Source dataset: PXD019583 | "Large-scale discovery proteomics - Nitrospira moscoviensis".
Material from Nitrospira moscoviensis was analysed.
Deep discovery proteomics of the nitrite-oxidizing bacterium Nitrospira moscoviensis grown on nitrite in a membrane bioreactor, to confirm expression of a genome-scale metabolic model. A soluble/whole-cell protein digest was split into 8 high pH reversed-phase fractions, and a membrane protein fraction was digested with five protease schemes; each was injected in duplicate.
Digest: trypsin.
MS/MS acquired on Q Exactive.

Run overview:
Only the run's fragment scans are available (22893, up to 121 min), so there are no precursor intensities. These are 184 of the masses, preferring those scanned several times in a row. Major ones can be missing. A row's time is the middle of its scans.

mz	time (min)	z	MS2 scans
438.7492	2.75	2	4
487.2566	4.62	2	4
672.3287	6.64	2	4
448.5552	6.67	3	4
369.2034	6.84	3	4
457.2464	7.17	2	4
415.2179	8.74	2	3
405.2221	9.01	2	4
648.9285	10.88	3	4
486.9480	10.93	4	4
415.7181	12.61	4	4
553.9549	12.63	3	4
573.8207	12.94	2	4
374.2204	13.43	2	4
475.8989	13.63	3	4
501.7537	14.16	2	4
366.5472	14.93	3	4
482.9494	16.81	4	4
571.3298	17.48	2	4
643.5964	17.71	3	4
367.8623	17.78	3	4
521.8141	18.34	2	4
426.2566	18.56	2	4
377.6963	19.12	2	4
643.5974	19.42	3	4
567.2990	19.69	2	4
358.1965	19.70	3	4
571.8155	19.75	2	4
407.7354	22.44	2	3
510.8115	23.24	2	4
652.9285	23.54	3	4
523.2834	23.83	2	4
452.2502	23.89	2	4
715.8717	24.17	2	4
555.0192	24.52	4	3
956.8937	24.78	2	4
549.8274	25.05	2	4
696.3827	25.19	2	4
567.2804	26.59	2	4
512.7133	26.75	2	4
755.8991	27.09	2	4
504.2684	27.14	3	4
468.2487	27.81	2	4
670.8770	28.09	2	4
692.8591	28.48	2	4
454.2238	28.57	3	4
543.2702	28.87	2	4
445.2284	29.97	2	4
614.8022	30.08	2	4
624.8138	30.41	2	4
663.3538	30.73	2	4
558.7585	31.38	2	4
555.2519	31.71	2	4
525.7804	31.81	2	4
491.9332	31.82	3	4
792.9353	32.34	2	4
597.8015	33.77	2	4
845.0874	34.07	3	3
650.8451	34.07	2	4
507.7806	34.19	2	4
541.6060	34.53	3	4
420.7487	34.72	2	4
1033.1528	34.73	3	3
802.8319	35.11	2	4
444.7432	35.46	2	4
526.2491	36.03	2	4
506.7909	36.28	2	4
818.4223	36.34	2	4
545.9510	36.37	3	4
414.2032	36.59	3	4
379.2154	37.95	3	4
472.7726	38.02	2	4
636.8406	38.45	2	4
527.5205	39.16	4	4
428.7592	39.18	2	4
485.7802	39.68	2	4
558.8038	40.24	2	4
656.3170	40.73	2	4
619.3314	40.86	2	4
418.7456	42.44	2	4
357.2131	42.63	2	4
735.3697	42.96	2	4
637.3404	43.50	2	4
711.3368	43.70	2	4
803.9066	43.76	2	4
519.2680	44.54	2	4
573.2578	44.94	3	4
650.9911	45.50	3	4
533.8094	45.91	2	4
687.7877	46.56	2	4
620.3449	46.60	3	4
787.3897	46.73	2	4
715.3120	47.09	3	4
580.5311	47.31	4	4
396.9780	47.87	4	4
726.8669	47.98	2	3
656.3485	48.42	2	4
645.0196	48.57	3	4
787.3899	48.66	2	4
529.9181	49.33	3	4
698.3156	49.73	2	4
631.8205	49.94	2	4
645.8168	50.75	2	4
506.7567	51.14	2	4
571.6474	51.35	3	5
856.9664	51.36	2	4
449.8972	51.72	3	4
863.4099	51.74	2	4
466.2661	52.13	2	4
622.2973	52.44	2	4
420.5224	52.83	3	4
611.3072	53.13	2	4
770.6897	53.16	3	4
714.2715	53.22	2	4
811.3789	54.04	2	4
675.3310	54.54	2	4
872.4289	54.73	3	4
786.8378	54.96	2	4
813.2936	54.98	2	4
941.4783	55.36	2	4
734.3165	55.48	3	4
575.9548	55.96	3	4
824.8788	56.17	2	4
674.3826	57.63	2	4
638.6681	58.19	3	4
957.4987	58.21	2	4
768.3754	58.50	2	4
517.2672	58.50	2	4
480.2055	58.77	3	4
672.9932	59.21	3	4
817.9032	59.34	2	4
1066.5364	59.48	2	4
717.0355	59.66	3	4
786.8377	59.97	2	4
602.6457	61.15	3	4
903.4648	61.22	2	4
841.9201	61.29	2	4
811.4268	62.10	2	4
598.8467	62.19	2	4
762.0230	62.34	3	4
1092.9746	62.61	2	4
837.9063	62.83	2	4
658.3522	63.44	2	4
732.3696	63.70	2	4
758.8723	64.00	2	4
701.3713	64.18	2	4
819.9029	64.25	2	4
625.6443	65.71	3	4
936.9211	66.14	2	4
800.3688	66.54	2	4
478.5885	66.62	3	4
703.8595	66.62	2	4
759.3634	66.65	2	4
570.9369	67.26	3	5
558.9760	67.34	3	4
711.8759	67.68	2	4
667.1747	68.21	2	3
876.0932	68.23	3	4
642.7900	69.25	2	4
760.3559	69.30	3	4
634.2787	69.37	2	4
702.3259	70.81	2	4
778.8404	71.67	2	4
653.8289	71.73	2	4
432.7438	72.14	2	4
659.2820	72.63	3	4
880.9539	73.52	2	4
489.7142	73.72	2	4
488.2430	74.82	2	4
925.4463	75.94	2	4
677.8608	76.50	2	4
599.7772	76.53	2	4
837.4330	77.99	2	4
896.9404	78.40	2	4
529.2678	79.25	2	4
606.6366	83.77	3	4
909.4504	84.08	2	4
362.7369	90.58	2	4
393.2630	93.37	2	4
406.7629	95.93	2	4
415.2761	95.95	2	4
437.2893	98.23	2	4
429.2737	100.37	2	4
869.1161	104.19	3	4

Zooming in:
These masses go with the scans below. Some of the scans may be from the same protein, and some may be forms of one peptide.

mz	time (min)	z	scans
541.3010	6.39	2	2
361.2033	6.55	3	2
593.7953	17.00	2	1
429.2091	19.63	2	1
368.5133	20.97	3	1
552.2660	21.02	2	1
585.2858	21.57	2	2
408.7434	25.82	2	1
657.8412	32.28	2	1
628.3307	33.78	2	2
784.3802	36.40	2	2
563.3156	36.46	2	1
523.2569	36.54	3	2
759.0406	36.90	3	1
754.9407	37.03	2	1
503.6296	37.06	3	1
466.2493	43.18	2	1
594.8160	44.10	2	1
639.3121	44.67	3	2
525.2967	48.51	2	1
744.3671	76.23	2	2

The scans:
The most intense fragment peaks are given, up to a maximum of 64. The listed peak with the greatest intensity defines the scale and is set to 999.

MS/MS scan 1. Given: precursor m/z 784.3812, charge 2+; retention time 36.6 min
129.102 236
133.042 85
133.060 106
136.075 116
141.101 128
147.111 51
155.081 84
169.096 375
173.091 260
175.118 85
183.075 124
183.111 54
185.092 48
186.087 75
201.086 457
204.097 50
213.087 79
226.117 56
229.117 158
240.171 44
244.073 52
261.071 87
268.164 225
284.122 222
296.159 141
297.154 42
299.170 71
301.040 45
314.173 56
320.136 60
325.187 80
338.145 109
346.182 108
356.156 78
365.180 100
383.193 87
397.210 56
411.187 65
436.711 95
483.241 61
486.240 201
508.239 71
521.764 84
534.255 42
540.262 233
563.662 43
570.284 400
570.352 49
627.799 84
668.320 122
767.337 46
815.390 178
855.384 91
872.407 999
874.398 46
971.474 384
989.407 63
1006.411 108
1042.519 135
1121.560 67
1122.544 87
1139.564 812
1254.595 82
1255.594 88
Putative peptide: EAIDPAVGFQGHNGR [very strong, 99%]
From: Succinate--CoA ligase [ADP-forming] subunit beta (sucC, A0A0K2G945)
Matched peaks:
  175.118 y1
  346.182 y3
  483.241 y4
  540.262 y5
  668.320 y6
  815.390 y7
  872.407 y8
  436.711 y8^2
  971.474 y9
  486.240 y9^2
  1042.519 y10
  521.764 y10^2
  1139.564 y11
  570.284 y11^2
  1254.595 y12
  627.799 y12^2
  201.086 b2
  314.173 b3
  855.384 y8-17
  1122.544 y11-17
  183.075 b2-18
  296.159 b3-18
  411.187 b4-18
  508.239 b5-18
  173.091 a2
  141.101 internal PA-28
  169.096 internal PA
  185.092 internal DP-28
  186.087 internal QG
  213.087 internal DP
  229.117 internal ID
  268.164 internal PAV
  284.122 internal DPA
  325.187 internal PAVG
  383.193 internal DPAV
  1255.594 y12+i

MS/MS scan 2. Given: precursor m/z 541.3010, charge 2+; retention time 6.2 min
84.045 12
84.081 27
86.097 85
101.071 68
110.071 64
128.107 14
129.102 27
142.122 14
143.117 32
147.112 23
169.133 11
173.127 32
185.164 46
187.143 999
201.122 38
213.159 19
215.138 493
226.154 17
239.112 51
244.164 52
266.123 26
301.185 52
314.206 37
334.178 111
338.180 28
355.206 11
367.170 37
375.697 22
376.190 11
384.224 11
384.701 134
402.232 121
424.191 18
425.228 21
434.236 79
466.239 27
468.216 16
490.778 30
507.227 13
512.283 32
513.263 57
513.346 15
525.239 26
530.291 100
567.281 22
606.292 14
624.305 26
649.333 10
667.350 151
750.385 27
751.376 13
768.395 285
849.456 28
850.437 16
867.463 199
Putative peptide: TLVTHQTGPK [very strong, 99%]
From: Succinate--CoA ligase [ADP-forming] subunit beta (sucC, A0A0K2G945)
Matched peaks:
  147.112 y1
  244.164 y2
  301.185 y3
  402.232 y4
  530.291 y5
  667.350 y6
  334.178 y6^2
  768.395 y7
  384.701 y7^2
  867.463 y8
  434.236 y8^2
  490.778 y9^2
  215.138 b2
  314.206 b3
  129.102 y1-18
  226.154 y2-18
  384.224 y4-18
  512.283 y5-18
  513.263 y5-17
  649.333 y6-18
  750.385 y7-18
  751.376 y7-17
  375.697 y7-18^2
  376.190 y7-17^2
  849.456 y8-18
  850.437 y8-17
  425.228 y8-18^2
  187.143 a2
  173.127 internal VT-28
  185.164 internal LV-28
  201.122 internal VT
  213.159 internal LV
  239.112 internal TH
  266.123 internal HQ
  338.180 internal VTH
  367.170 internal THQ
  424.191 internal HQTG
  466.239 internal VTHQ
  468.216 internal THQT
  84.045 imm(Q-17)
  84.081 imm(K-17)
  86.097 imm(L/I)
  101.071 imm(Q)
  110.071 imm(H)

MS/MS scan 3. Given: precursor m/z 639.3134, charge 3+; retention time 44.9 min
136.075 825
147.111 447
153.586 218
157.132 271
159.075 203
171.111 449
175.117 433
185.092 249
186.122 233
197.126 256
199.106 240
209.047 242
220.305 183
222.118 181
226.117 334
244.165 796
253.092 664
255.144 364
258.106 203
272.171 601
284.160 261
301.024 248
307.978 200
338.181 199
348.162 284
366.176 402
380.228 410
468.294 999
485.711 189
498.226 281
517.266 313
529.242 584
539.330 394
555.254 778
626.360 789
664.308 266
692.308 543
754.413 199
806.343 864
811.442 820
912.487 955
Putative peptide: HDIYYNPTTGQSAPVPR [very strong, 99%]
From: YcfA family protein (NITMOv2_2258, A0A0K2GCT3)
Matched peaks:
  175.117 y1
  272.171 y2
  186.122 y3^2
  468.294 y4
  539.330 y5
  626.360 y6
  754.413 y7
  811.442 y8
  912.487 y9
  253.092 b2
  366.176 b3
  529.242 b4
  692.308 b5
  806.343 b6
  255.144 y2-17
  348.162 b3-18
  338.181 a3
  664.308 a5
  159.075 internal TG
  171.111 internal PT-28
  197.126 internal PV
  199.106 internal PT
  136.075 imm(Y)

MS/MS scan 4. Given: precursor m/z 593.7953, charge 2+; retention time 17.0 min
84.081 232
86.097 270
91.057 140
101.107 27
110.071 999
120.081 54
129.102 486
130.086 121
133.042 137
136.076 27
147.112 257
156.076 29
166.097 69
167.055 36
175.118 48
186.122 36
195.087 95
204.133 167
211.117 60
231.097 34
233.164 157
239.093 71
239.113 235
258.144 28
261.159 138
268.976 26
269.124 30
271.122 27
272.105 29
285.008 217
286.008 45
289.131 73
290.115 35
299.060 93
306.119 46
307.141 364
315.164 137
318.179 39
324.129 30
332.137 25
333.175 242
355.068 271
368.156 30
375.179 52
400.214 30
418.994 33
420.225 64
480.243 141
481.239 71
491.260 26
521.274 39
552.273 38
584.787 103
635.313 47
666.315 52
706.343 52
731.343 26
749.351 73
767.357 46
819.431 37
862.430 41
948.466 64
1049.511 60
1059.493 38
Putative peptide: HTEIANTLC[Carbamidomethyl]K [very strong, 99%]
From: YcfA family protein (NITMOv2_2258, A0A0K2GCT3)
Matched peaks:
  147.112 y1
  307.141 y2
  420.225 y3
  521.274 y4
  635.313 y5
  706.343 y6
  819.431 y7
  948.466 y8
  1049.511 y9
  239.113 b2
  368.156 b3
  481.239 b4
  552.273 b5
  666.315 b6
  767.357 b7
  129.102 y1-18
  130.086 y1-17
  289.131 y2-18
  290.115 y2-17
  749.351 b7-18
  375.179 b7-18^2
  862.430 b8-18
  211.117 a2
  584.787 p-18^2
  231.097 internal TE
  400.214 internal IANT
  84.081 imm(K-17)
  86.097 imm(L/I)
  101.107 imm(K)
  110.071 imm(H)
  133.042 imm(C(cam))

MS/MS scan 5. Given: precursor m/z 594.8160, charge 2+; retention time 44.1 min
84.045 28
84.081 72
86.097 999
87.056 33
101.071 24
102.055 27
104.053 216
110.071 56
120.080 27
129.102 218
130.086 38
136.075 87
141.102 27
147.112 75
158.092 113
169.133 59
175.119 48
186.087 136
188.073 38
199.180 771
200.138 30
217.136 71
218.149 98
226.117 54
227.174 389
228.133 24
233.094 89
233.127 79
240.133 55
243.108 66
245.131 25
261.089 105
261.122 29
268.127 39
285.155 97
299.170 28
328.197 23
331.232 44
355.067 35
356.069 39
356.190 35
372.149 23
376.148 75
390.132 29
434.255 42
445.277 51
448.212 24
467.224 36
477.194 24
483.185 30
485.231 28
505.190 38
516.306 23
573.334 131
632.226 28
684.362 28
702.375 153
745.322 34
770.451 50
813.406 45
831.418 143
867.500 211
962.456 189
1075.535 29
Putative peptide: LLMEEGANIAK [very strong, 99%]
From: Succinate--CoA ligase [ADP-forming] subunit beta (sucC, A0A0K2G945)
Matched peaks:
  147.112 y1
  218.149 y2
  331.232 y3
  445.277 y4
  516.306 y5
  573.334 y6
  702.375 y7
  831.418 y8
  962.456 y9
  1075.535 y10
  227.174 b2
  129.102 y1-18
  130.086 y1-17
  200.138 y2-18
  684.362 y7-18
  813.406 y8-18
  199.180 a2
  158.092 internal AN-28
  186.087 internal AN
  217.136 internal LM-28
  228.133 internal NI
  233.094 internal ME-28
  243.108 internal GAN
  245.131 internal LM
  261.089 internal ME
  299.170 internal ANI
  356.190 internal GANI
  372.149 internal EGAN
  390.132 internal MEE
  84.045 imm(E-18)
  84.081 imm(K-17)
  86.097 imm(L/I)
  87.056 imm(N)
  102.055 imm(E)
  104.053 imm(M)

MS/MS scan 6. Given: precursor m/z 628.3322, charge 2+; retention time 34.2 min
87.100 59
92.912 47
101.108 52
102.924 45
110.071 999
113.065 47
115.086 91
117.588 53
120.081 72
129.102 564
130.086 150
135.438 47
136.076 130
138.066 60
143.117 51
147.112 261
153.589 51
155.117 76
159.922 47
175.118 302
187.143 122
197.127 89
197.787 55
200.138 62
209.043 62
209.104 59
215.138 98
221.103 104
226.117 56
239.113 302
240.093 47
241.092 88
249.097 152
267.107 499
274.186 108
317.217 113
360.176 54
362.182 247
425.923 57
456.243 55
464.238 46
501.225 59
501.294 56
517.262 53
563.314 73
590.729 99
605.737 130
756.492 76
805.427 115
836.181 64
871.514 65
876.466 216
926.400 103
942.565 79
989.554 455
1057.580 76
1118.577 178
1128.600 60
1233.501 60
Putative peptide: HELAEIVSTTR [very strong, 99%]
From: Protein HflC (hflC, A0A0K2GHW4)
Matched peaks:
  175.118 y1
  464.238 y4
  563.314 y5
  805.427 y7
  876.466 y8
  989.554 y9
  1118.577 y10
  267.107 b2
  249.097 b2-18
  362.182 b3-18
  239.113 a2
  110.071 imm(H)

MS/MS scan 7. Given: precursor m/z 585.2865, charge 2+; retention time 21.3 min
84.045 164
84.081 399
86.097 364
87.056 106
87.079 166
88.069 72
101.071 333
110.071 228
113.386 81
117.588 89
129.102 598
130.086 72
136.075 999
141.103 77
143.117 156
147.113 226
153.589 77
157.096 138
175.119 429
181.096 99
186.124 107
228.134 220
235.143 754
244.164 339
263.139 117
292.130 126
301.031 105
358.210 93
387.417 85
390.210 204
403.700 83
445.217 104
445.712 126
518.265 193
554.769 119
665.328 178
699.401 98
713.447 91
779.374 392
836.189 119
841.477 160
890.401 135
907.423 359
Putative peptide: VYQNFQSQR [very strong, 99%]
From: Protein HflC (hflC, A0A0K2GHW4)
Matched peaks:
  175.119 y1
  390.210 y3
  518.265 y4
  665.328 y5
  779.374 y6
  907.423 y7
  263.139 b2
  890.401 y7-17
  445.217 y7-18^2
  445.712 y7-17^2
  235.143 a2
  292.130 internal YQ
  84.045 imm(Q-17)
  87.056 imm(N)
  101.071 imm(Q)
  136.075 imm(Y)

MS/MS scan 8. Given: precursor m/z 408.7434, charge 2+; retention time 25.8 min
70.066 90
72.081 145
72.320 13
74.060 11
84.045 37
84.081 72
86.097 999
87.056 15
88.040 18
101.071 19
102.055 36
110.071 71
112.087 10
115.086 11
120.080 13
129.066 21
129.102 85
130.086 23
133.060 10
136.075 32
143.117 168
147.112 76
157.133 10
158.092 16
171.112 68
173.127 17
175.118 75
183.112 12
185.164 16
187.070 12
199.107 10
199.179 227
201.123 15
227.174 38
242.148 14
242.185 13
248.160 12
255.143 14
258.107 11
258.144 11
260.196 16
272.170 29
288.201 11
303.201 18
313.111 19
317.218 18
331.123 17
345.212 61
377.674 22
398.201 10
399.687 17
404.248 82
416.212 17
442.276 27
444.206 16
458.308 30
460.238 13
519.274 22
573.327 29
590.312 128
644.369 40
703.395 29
Putative peptide: LLADSGLK [very strong, 99%]
From: Succinate--CoA ligase [ADP-forming] subunit beta (sucC, A0A0K2G945)
Matched peaks:
  147.112 y1
  260.196 y2
  317.218 y3
  404.248 y4
  519.274 y5
  590.312 y6
  703.395 y7
  227.174 b2
  129.102 y1-18
  130.086 y1-17
  242.185 y2-18
  199.179 a2
  143.117 internal GL-28
  171.112 internal GL
  187.070 internal AD
  258.144 internal SGL
  331.123 internal ADSG
  84.081 imm(K-17)
  86.097 imm(L/I)
  88.040 imm(D)

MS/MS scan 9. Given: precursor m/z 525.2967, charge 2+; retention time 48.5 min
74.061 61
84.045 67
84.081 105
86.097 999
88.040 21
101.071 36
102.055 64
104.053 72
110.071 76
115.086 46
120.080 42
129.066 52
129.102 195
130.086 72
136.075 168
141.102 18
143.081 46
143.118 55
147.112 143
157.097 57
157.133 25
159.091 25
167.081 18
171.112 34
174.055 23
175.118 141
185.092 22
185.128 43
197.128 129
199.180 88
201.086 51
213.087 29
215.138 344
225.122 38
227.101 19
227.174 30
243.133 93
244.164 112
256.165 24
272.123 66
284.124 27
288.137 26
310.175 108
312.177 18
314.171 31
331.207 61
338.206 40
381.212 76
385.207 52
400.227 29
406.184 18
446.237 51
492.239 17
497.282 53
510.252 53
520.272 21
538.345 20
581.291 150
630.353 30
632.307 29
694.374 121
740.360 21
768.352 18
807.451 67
Putative peptide: EIILAEAYK [very strong, 99%]
From: Protein HflC (hflC, A0A0K2GHW4)
Matched peaks:
  147.112 y1
  310.175 y2
  381.212 y3
  510.252 y4
  581.291 y5
  694.374 y6
  807.451 y7
  243.133 b2
  129.102 y1-18
  130.086 y1-17
  492.239 y4-18
  225.122 b2-18
  338.206 b3-18
  102.055 a1
  215.138 a2
  157.133 internal LA-28
  185.128 internal LA
  199.180 internal II-28
  201.086 internal AE
  227.174 internal II
  272.123 internal AEA
  314.171 internal LAE
  385.207 internal LAEA
  84.045 imm(E-18)
  84.081 imm(K-17)
  86.097 imm(L/I)
  136.075 imm(Y)

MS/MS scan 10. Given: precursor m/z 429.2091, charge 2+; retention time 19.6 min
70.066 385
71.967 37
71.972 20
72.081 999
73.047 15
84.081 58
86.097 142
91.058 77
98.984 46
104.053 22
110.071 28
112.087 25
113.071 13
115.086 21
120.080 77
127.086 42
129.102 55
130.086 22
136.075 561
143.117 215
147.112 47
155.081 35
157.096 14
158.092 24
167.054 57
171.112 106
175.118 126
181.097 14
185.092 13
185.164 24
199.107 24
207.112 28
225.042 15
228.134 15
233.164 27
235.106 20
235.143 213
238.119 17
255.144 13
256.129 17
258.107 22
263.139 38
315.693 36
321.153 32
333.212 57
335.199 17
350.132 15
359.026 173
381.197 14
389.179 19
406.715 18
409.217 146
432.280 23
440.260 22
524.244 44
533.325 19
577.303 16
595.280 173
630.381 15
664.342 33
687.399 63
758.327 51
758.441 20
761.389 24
Putative peptide: VYADAYR [strong, 95%]
From: Protein HflC (hflC, A0A0K2GHW4)
Matched peaks:
  175.118 y1
  409.217 y3
  524.244 y4
  595.280 y5
  263.139 b2
  158.092 y1-17
  321.153 y2-17
  235.143 a2
  207.112 internal YA-28
  235.106 internal YA
  258.107 internal ADA
  350.132 internal YAD
  72.081 imm(V)
  112.087 imm(R-17)
  136.075 imm(Y)
Likely also present: VAGPTVSVK [z=2] - y1 147.112, b2 171.112, b3 228.134, y3 333.212, y4 432.280, y5 533.325, y6 630.381, y7 687.399, y8 758.441

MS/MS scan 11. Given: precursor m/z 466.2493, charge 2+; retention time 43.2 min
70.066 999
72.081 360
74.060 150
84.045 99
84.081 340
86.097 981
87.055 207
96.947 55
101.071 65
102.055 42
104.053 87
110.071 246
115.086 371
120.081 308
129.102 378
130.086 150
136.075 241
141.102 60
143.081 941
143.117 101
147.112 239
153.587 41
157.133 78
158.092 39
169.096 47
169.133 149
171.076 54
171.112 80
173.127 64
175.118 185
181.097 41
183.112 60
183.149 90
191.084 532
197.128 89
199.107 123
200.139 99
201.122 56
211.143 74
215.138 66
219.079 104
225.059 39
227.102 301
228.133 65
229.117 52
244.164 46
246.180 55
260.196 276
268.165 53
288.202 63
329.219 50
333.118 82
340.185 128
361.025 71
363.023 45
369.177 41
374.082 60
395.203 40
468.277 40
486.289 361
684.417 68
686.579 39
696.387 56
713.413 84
Putative peptide: SMNLPEIK [very strong, 99%]
From: DNA mismatch repair protein MutL (mutL, A0A0K2GGW3)
Matched peaks:
  147.112 y1
  260.196 y2
  486.289 y4
  713.413 y6
  219.079 b2
  333.118 b3
  129.102 y1-18
  130.086 y1-17
  468.277 y4-18
  696.387 y6-17
  191.084 a2
  340.185 internal LPE
  70.066 imm(P)
  84.045 imm(E-18)
  84.081 imm(K-17)
  86.097 imm(L/I)
  87.055 imm(N)
  102.055 imm(E)
  104.053 imm(M)

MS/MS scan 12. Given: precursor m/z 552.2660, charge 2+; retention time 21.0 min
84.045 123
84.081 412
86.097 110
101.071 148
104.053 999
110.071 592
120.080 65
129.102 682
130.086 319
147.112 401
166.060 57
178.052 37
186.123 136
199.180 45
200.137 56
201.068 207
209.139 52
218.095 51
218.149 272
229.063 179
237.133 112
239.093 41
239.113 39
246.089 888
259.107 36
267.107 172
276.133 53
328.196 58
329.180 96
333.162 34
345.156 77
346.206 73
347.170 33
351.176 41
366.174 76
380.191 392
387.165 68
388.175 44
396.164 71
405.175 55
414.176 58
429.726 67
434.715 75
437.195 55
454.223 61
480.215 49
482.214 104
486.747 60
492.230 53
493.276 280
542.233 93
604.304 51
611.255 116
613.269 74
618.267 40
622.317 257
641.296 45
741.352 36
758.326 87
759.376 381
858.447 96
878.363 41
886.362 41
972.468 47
Putative peptide: MNVHEFQAK [very strong, 99%]
From: Succinate--CoA ligase [ADP-forming] subunit beta (sucC, A0A0K2G945)
Matched peaks:
  147.112 y1
  218.149 y2
  346.206 y3
  493.276 y4
  622.317 y5
  759.376 y6
  380.191 y6^2
  858.447 y7
  429.726 y7^2
  486.747 y8^2
  246.089 b2
  345.156 b3
  482.214 b4
  611.255 b5
  758.326 b6
  129.102 y1-18
  130.086 y1-17
  200.137 y2-18
  328.196 y3-18
  329.180 y3-17
  604.304 y5-18
  229.063 b2-17
  218.095 a2
  454.223 a4
  209.139 internal VH-28
  237.133 internal VH
  239.113 internal HE-28
  267.107 internal HE
  276.133 internal FQ
  347.170 internal FQA
  351.176 internal NVH
  366.174 internal VHE
  387.165 internal EFQ-18
  396.164 internal HEF-18
  405.175 internal EFQ
  414.176 internal HEF
  480.215 internal NVHE
  542.233 internal HEFQ
  84.045 imm(E-18)
  84.081 imm(K-17)
  101.071 imm(Q)
  104.053 imm(M)
  110.071 imm(H)
  120.080 imm(F)

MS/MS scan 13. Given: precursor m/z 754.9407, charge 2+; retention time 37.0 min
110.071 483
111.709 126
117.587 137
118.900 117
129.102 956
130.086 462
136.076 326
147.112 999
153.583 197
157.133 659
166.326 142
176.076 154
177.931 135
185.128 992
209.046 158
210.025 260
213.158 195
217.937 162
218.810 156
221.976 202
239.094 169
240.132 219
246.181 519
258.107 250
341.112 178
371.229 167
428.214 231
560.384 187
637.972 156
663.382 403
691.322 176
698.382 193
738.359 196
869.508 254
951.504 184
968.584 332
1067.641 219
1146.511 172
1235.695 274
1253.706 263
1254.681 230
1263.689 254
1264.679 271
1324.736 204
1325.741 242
Putative peptide: IAAGEVVERPAAVVK [very strong, 99%]
From: DNA mismatch repair protein MutL (mutL, A0A0K2GGW3)
Matched peaks:
  147.112 y1
  246.181 y2
  869.508 y8
  968.584 y9
  1067.641 y10
  1253.706 y12
  1324.736 y13
  698.382 y14^2
  185.128 b2
  1263.689 b13
  129.102 y1-18
  130.086 y1-17
  1235.695 y12-18
  157.133 a2
  240.132 internal PAA
  258.107 internal AGE
  1325.741 y13+i

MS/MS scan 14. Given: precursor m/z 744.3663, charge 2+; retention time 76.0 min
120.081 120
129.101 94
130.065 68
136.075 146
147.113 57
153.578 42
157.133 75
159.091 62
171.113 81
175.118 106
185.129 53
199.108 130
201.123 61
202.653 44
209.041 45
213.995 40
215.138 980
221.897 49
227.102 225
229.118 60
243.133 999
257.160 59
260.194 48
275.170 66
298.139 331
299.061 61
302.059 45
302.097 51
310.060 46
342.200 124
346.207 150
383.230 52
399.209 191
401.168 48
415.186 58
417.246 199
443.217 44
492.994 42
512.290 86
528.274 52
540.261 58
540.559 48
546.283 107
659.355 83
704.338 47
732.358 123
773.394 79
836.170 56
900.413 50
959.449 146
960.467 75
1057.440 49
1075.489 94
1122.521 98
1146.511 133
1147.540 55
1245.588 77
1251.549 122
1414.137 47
Putative peptide: LEVADDLWEAAQK [very strong, 99%]
From: Succinate--CoA ligase [ADP-forming] subunit beta (sucC, A0A0K2G945)
Matched peaks:
  147.113 y1
  275.170 y2
  346.207 y3
  417.246 y4
  546.283 y5
  732.358 y6
  960.467 y8
  1075.489 y9
  1245.588 y11
  243.133 b2
  342.200 b3
  528.274 b5
  129.101 y1-18
  257.160 y2-18
  215.138 a2
  171.113 internal VA
  201.123 internal EV-28
  229.118 internal EV
  302.097 internal ADD
  159.091 imm(W)

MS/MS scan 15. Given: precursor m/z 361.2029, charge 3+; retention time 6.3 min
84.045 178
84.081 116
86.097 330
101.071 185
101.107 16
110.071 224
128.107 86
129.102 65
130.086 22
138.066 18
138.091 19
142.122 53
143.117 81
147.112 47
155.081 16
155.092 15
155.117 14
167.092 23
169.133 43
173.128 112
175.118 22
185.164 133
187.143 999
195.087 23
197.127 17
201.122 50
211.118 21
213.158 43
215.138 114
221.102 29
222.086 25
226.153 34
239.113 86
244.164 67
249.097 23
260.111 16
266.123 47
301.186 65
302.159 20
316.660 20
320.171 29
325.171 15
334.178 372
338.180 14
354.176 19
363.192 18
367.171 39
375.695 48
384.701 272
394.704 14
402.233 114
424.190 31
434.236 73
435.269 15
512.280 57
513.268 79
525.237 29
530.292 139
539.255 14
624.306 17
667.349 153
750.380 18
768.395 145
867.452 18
Same neutral mass as scan 2, at another charge and at about the same time. Recurring here: scan 2's y3, y4, y5, y6, y6^2, y7, y7^2 and y8^2.
Putative peptide: TLVTHQTGPK [very strong, 99%]
From: Succinate--CoA ligase [ADP-forming] subunit beta (sucC, A0A0K2G945)
Matched peaks:
  147.112 y1
  244.164 y2
  301.186 y3
  402.233 y4
  530.292 y5
  667.349 y6
  334.178 y6^2
  768.395 y7
  384.701 y7^2
  434.236 y8^2
  215.138 b2
  129.102 y1-18
  130.086 y1-17
  226.153 y2-18
  512.280 y5-18
  513.268 y5-17
  325.171 y6-18^2
  750.380 y7-18
  375.695 y7-18^2
  197.127 b2-18
  187.143 a2
  155.081 internal GP
  173.128 internal VT-28
  185.164 internal LV-28
  201.122 internal VT
  211.118 internal TH-28
  213.158 internal LV
  221.102 internal TH-18
  239.113 internal TH
  266.123 internal HQ
  320.171 internal VTH-18
  338.180 internal VTH
  367.171 internal THQ
  424.190 internal HQTG
  84.045 imm(Q-17)
  84.081 imm(K-17)
  86.097 imm(L/I)
  101.071 imm(Q)
  101.107 imm(K)
  110.071 imm(H)

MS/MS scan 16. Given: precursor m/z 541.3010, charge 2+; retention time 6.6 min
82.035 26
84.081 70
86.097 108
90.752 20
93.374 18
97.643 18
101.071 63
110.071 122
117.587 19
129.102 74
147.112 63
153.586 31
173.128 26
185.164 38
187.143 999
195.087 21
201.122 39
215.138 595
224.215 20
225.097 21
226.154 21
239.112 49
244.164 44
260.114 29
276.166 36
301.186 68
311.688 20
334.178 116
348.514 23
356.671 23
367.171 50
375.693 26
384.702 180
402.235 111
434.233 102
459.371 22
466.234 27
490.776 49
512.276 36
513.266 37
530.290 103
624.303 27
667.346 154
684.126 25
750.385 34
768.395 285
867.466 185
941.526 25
Same precursor as scan 2 and at about the same time. The peaks in common include scan 2's y5, y6, y6^2, y7, y7^2, y8, y8^2 and y9^2.
Putative peptide: TLVTHQTGPK [very strong, 99%]
From: Succinate--CoA ligase [ADP-forming] subunit beta (sucC, A0A0K2G945)
Matched peaks:
  147.112 y1
  244.164 y2
  301.186 y3
  402.235 y4
  530.290 y5
  667.346 y6
  334.178 y6^2
  768.395 y7
  384.702 y7^2
  867.466 y8
  434.233 y8^2
  490.776 y9^2
  215.138 b2
  129.102 y1-18
  226.154 y2-18
  512.276 y5-18
  513.266 y5-17
  750.385 y7-18
  375.693 y7-18^2
  187.143 a2
  173.128 internal VT-28
  201.122 internal VT
  239.112 internal TH
  367.171 internal THQ
  84.081 imm(K-17)
  86.097 imm(L/I)
  101.071 imm(Q)
  110.071 imm(H)

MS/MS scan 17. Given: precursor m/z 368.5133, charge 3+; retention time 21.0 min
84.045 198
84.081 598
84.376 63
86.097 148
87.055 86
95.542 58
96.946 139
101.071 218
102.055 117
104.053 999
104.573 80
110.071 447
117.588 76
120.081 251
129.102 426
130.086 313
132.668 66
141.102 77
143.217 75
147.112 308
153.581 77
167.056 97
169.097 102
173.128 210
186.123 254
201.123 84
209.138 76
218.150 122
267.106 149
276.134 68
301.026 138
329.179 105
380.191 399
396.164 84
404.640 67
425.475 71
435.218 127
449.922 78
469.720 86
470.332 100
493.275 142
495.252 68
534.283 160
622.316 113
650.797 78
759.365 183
The same neutral mass as scan 12, in a different charge state and at about the same time. The peaks in common include scan 12's y1, y2, y4, y5 and y6^2.
Putative peptide: MNVHEFQAK [very strong, 99%]
From: Succinate--CoA ligase [ADP-forming] subunit beta (sucC, A0A0K2G945)
Matched peaks:
  147.112 y1
  218.150 y2
  493.275 y4
  622.316 y5
  380.191 y6^2
  129.102 y1-18
  130.086 y1-17
  201.123 y2-17
  329.179 y3-17
  267.106 internal HE
  276.134 internal FQ
  84.045 imm(E-18)
  84.081 imm(K-17)
  87.055 imm(N)
  101.071 imm(Q)
  102.055 imm(E)
  104.053 imm(M)
  110.071 imm(H)
  120.081 imm(F)

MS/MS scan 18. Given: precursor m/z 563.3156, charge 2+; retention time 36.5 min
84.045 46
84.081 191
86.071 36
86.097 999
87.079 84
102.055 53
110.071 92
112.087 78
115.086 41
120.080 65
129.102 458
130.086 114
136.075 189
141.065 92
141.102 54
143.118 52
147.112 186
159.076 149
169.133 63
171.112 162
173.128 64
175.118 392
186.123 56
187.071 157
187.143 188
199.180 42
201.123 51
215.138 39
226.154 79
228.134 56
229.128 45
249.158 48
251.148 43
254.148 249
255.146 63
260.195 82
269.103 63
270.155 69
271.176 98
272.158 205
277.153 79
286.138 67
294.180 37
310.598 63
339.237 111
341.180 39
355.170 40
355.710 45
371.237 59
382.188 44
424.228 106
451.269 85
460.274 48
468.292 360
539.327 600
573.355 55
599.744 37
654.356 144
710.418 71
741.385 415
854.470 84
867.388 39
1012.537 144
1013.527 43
Putative peptide: IGTLSDAPPVR [very strong, 99%]
From: DNA mismatch repair protein MutL (mutL, A0A0K2GGW3)
Matched peaks:
  175.118 y1
  371.237 y3
  468.292 y4
  539.327 y5
  654.356 y6
  741.385 y7
  854.470 y8
  1012.537 y10
  171.112 b2
  272.158 b3
  254.148 b3-18
  143.118 a2
  141.065 internal GT-18
  159.076 internal GT
  173.128 internal LS-28
  187.143 internal TL-28
  201.123 internal LS
  215.138 internal TL
  294.180 internal PPV
  86.097 imm(L/I)
  112.087 imm(R-17)
Likely also present: GEVMHLAELK [z=2] - y1 147.112, b2 187.071, y2 260.195, b3 286.138, y4 460.274, y5 573.355, y6 710.418

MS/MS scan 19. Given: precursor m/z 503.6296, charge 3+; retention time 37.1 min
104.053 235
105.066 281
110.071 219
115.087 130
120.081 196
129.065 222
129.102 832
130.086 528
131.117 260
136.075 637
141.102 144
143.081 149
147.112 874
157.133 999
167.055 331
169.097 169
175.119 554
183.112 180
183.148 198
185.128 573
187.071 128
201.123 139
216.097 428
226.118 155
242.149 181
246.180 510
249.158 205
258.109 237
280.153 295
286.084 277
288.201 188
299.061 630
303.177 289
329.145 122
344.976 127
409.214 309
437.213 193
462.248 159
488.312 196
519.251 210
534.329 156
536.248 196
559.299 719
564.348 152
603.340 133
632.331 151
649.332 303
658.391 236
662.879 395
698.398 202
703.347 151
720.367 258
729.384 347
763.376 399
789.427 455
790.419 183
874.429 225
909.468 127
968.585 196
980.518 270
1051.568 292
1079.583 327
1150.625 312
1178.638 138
The same neutral mass as scan 13, in a different charge state and at about the same time. The peaks in common include scan 13's b2, y1, y2, y9 and y14^2.
Putative peptide: IAAGEVVERPAAVVK [strong, 90%]
From: DNA mismatch repair protein MutL (mutL, A0A0K2GGW3)
Matched peaks:
  147.112 y1
  246.180 y2
  968.585 y9
  534.329 y10^2
  662.879 y13^2
  698.398 y14^2
  185.128 b2
  129.102 y1-18
  130.086 y1-17
  157.133 a2
  242.149 internal AAV
  258.109 internal AGE
  329.145 internal AAGE

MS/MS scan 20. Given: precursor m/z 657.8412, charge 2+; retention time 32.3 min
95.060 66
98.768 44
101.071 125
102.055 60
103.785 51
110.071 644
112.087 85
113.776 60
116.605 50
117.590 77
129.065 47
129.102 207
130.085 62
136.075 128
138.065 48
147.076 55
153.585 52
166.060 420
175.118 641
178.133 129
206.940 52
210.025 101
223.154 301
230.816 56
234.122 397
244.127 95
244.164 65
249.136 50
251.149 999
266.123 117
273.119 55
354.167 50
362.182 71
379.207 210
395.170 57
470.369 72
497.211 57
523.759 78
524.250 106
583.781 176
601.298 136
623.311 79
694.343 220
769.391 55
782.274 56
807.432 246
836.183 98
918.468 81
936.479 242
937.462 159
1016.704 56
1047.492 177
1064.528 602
Putative peptide: LHQELAVYADR [very strong, 99%]
From: Stress-induced protein (NITMOv2_2080, A0A0K2GD28)
Matched peaks:
  175.118 y1
  623.311 y5
  694.343 y6
  807.432 y7
  936.479 y8
  1064.528 y9
  601.298 y10^2
  251.149 b2
  379.207 b3
  273.119 y2-17
  918.468 y8-18
  523.759 y9-18^2
  362.182 b3-17
  223.154 a2
  266.123 internal HQ
  101.071 imm(Q)
  102.055 imm(E)
  110.071 imm(H)
  112.087 imm(R-17)
  136.075 imm(Y)

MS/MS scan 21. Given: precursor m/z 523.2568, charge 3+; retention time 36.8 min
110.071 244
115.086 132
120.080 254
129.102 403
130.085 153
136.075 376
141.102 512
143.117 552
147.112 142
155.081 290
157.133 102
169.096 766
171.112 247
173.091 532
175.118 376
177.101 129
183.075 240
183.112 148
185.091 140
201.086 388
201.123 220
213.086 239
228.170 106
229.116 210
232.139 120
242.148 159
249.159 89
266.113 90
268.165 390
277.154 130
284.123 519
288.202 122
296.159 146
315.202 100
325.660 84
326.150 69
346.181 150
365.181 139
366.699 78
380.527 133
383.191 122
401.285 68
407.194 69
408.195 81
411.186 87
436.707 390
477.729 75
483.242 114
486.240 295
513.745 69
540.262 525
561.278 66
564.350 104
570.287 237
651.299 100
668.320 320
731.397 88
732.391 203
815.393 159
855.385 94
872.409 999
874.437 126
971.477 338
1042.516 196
The same neutral mass as scan 1, at another charge and at about the same time. Recurring here: that scan's y6, y7, y8, y8^2, y9, y9^2, y10 and y11^2.
Putative peptide: EAIDPAVGFQGHNGR [very strong, 99%]
From: Succinate--CoA ligase [ADP-forming] subunit beta (sucC, A0A0K2G945)
Matched peaks:
  175.118 y1
  232.139 y2
  346.181 y3
  483.242 y4
  540.262 y5
  668.320 y6
  815.393 y7
  408.195 y7^2
  872.409 y8
  436.707 y8^2
  971.477 y9
  486.240 y9^2
  1042.516 y10
  570.287 y11^2
  201.086 b2
  651.299 y6-17
  326.150 y6-17^2
  855.385 y8-17
  477.729 y9-17^2
  183.075 b2-18
  296.159 b3-18
  411.186 b4-18
  173.091 a2
  141.102 internal PA-28
  143.117 internal AV-28
  169.096 internal PA
  171.112 internal AV
  185.091 internal DP-28
  201.123 internal ID-28
  213.086 internal DP
  229.116 internal ID
  268.165 internal PAV
  284.123 internal DPA
  383.191 internal DPAV
  110.071 imm(H)
  120.080 imm(F)

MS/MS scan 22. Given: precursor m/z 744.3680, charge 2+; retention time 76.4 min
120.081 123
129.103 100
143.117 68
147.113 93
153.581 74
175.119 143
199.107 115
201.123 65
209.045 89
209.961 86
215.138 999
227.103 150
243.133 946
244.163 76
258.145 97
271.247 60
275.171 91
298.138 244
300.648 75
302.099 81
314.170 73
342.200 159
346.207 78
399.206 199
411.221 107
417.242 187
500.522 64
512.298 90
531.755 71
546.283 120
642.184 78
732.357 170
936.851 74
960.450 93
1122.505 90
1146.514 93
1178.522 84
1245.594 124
Same precursor as scan 14 and at about the same time. Shared peaks include scan 14's b3, y1, y2, y3, y4, y5, y6 and y11.
Putative peptide: LEVADDLWEAAQK [very strong, 99%]
From: Succinate--CoA ligase [ADP-forming] subunit beta (sucC, A0A0K2G945)
Matched peaks:
  147.113 y1
  275.171 y2
  346.207 y3
  417.242 y4
  546.283 y5
  732.357 y6
  1146.514 y10
  1245.594 y11
  243.133 b2
  342.200 b3
  129.103 y1-18
  258.145 y2-17
  215.138 a2

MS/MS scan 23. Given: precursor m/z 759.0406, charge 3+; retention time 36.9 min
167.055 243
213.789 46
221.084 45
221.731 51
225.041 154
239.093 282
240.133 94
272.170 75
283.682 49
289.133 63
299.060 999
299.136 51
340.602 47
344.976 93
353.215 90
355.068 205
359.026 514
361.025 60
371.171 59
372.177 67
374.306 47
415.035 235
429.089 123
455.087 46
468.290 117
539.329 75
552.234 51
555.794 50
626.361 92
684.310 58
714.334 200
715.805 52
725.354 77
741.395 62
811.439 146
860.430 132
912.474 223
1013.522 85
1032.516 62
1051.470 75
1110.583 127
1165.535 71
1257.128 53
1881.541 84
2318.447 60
Compared with scan 3, this peptide measures about 359.18 Da heavier. The peaks in common include that scan's y2, y4, y5, y6, y8 and y9. Shifted by that mass: scan 3's b3 to 725.354 (b7 here), b5 to 1051.470 (b9 here), b6 to 1165.535 (b10 here).
Putative peptide: SSGKHDIYYNPTTGQSAPVPR [very strong, 99%]
From: YcfA family protein (NITMOv2_2258, A0A0K2GCT3)
Matched peaks:
  272.170 y2
  468.290 y4
  539.329 y5
  626.361 y6
  811.439 y8
  912.474 y9
  1013.522 y10
  1110.583 y11
  555.794 y11^2
  725.354 b7
  1051.470 b9
  1165.535 b10

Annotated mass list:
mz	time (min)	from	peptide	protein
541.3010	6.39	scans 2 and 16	TLVTHQTGPK	sucC
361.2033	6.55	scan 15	TLVTHQTGPK	sucC
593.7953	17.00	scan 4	HTEIANTLC[Carbamidomethyl]K	YcfA family protein (A0A0K2GCT3)
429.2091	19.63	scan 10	VYADAYR	hflC
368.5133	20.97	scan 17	MNVHEFQAK	sucC
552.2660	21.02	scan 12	MNVHEFQAK	sucC
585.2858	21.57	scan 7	VYQNFQSQR	hflC
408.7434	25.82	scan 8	LLADSGLK	sucC
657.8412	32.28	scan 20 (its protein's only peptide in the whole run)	LHQELAVYADR	Stress-induced protein (A0A0K2GD28) (rests on one peptide)
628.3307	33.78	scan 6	HELAEIVSTTR	hflC
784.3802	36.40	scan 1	EAIDPAVGFQGHNGR	sucC
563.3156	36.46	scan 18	IGTLSDAPPVR	mutL
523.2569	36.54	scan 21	EAIDPAVGFQGHNGR	sucC
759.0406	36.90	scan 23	SSGKHDIYYNPTTGQSAPVPR	YcfA family protein (A0A0K2GCT3)
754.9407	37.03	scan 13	IAAGEVVERPAAVVK	mutL
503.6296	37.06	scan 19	IAAGEVVERPAAVVK	mutL
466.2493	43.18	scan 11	SMNLPEIK	mutL
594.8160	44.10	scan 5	LLMEEGANIAK	sucC
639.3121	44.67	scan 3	HDIYYNPTTGQSAPVPR	YcfA family protein (A0A0K2GCT3)
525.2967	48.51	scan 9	EIILAEAYK	hflC
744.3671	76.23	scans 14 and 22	LEVADDLWEAAQK	sucC

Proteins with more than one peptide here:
- Scans 1, 2, 5, 8, 12, 14, 15, 16, 17, 21 and 22: 6 peptides of Succinate--CoA ligase [ADP-forming] subunit beta (sucC, A0A0K2G945). These scans cover residues 1-9, 80-89, 96-106, 147-161 and 363-383 of its 392 residues.
- Scans 3, 4 and 23: 3 peptides of YcfA family protein (NITMOv2_2258, A0A0K2GCT3). These scans cover residues 20-50 of its 61 residues.
- Scans 6, 7, 9 and 10: 4 peptides of Protein HflC (hflC, A0A0K2GHW4). These scans cover residues 102-110, 131-141, 216-224 and 240-246 of its 286 residues.
- Scans 11, 13, 18 and 19: 3 peptides of DNA mismatch repair protein MutL (mutL, A0A0K2GGW3). These scans cover residues 20-34, 136-146 and 547-554 of its 593 residues.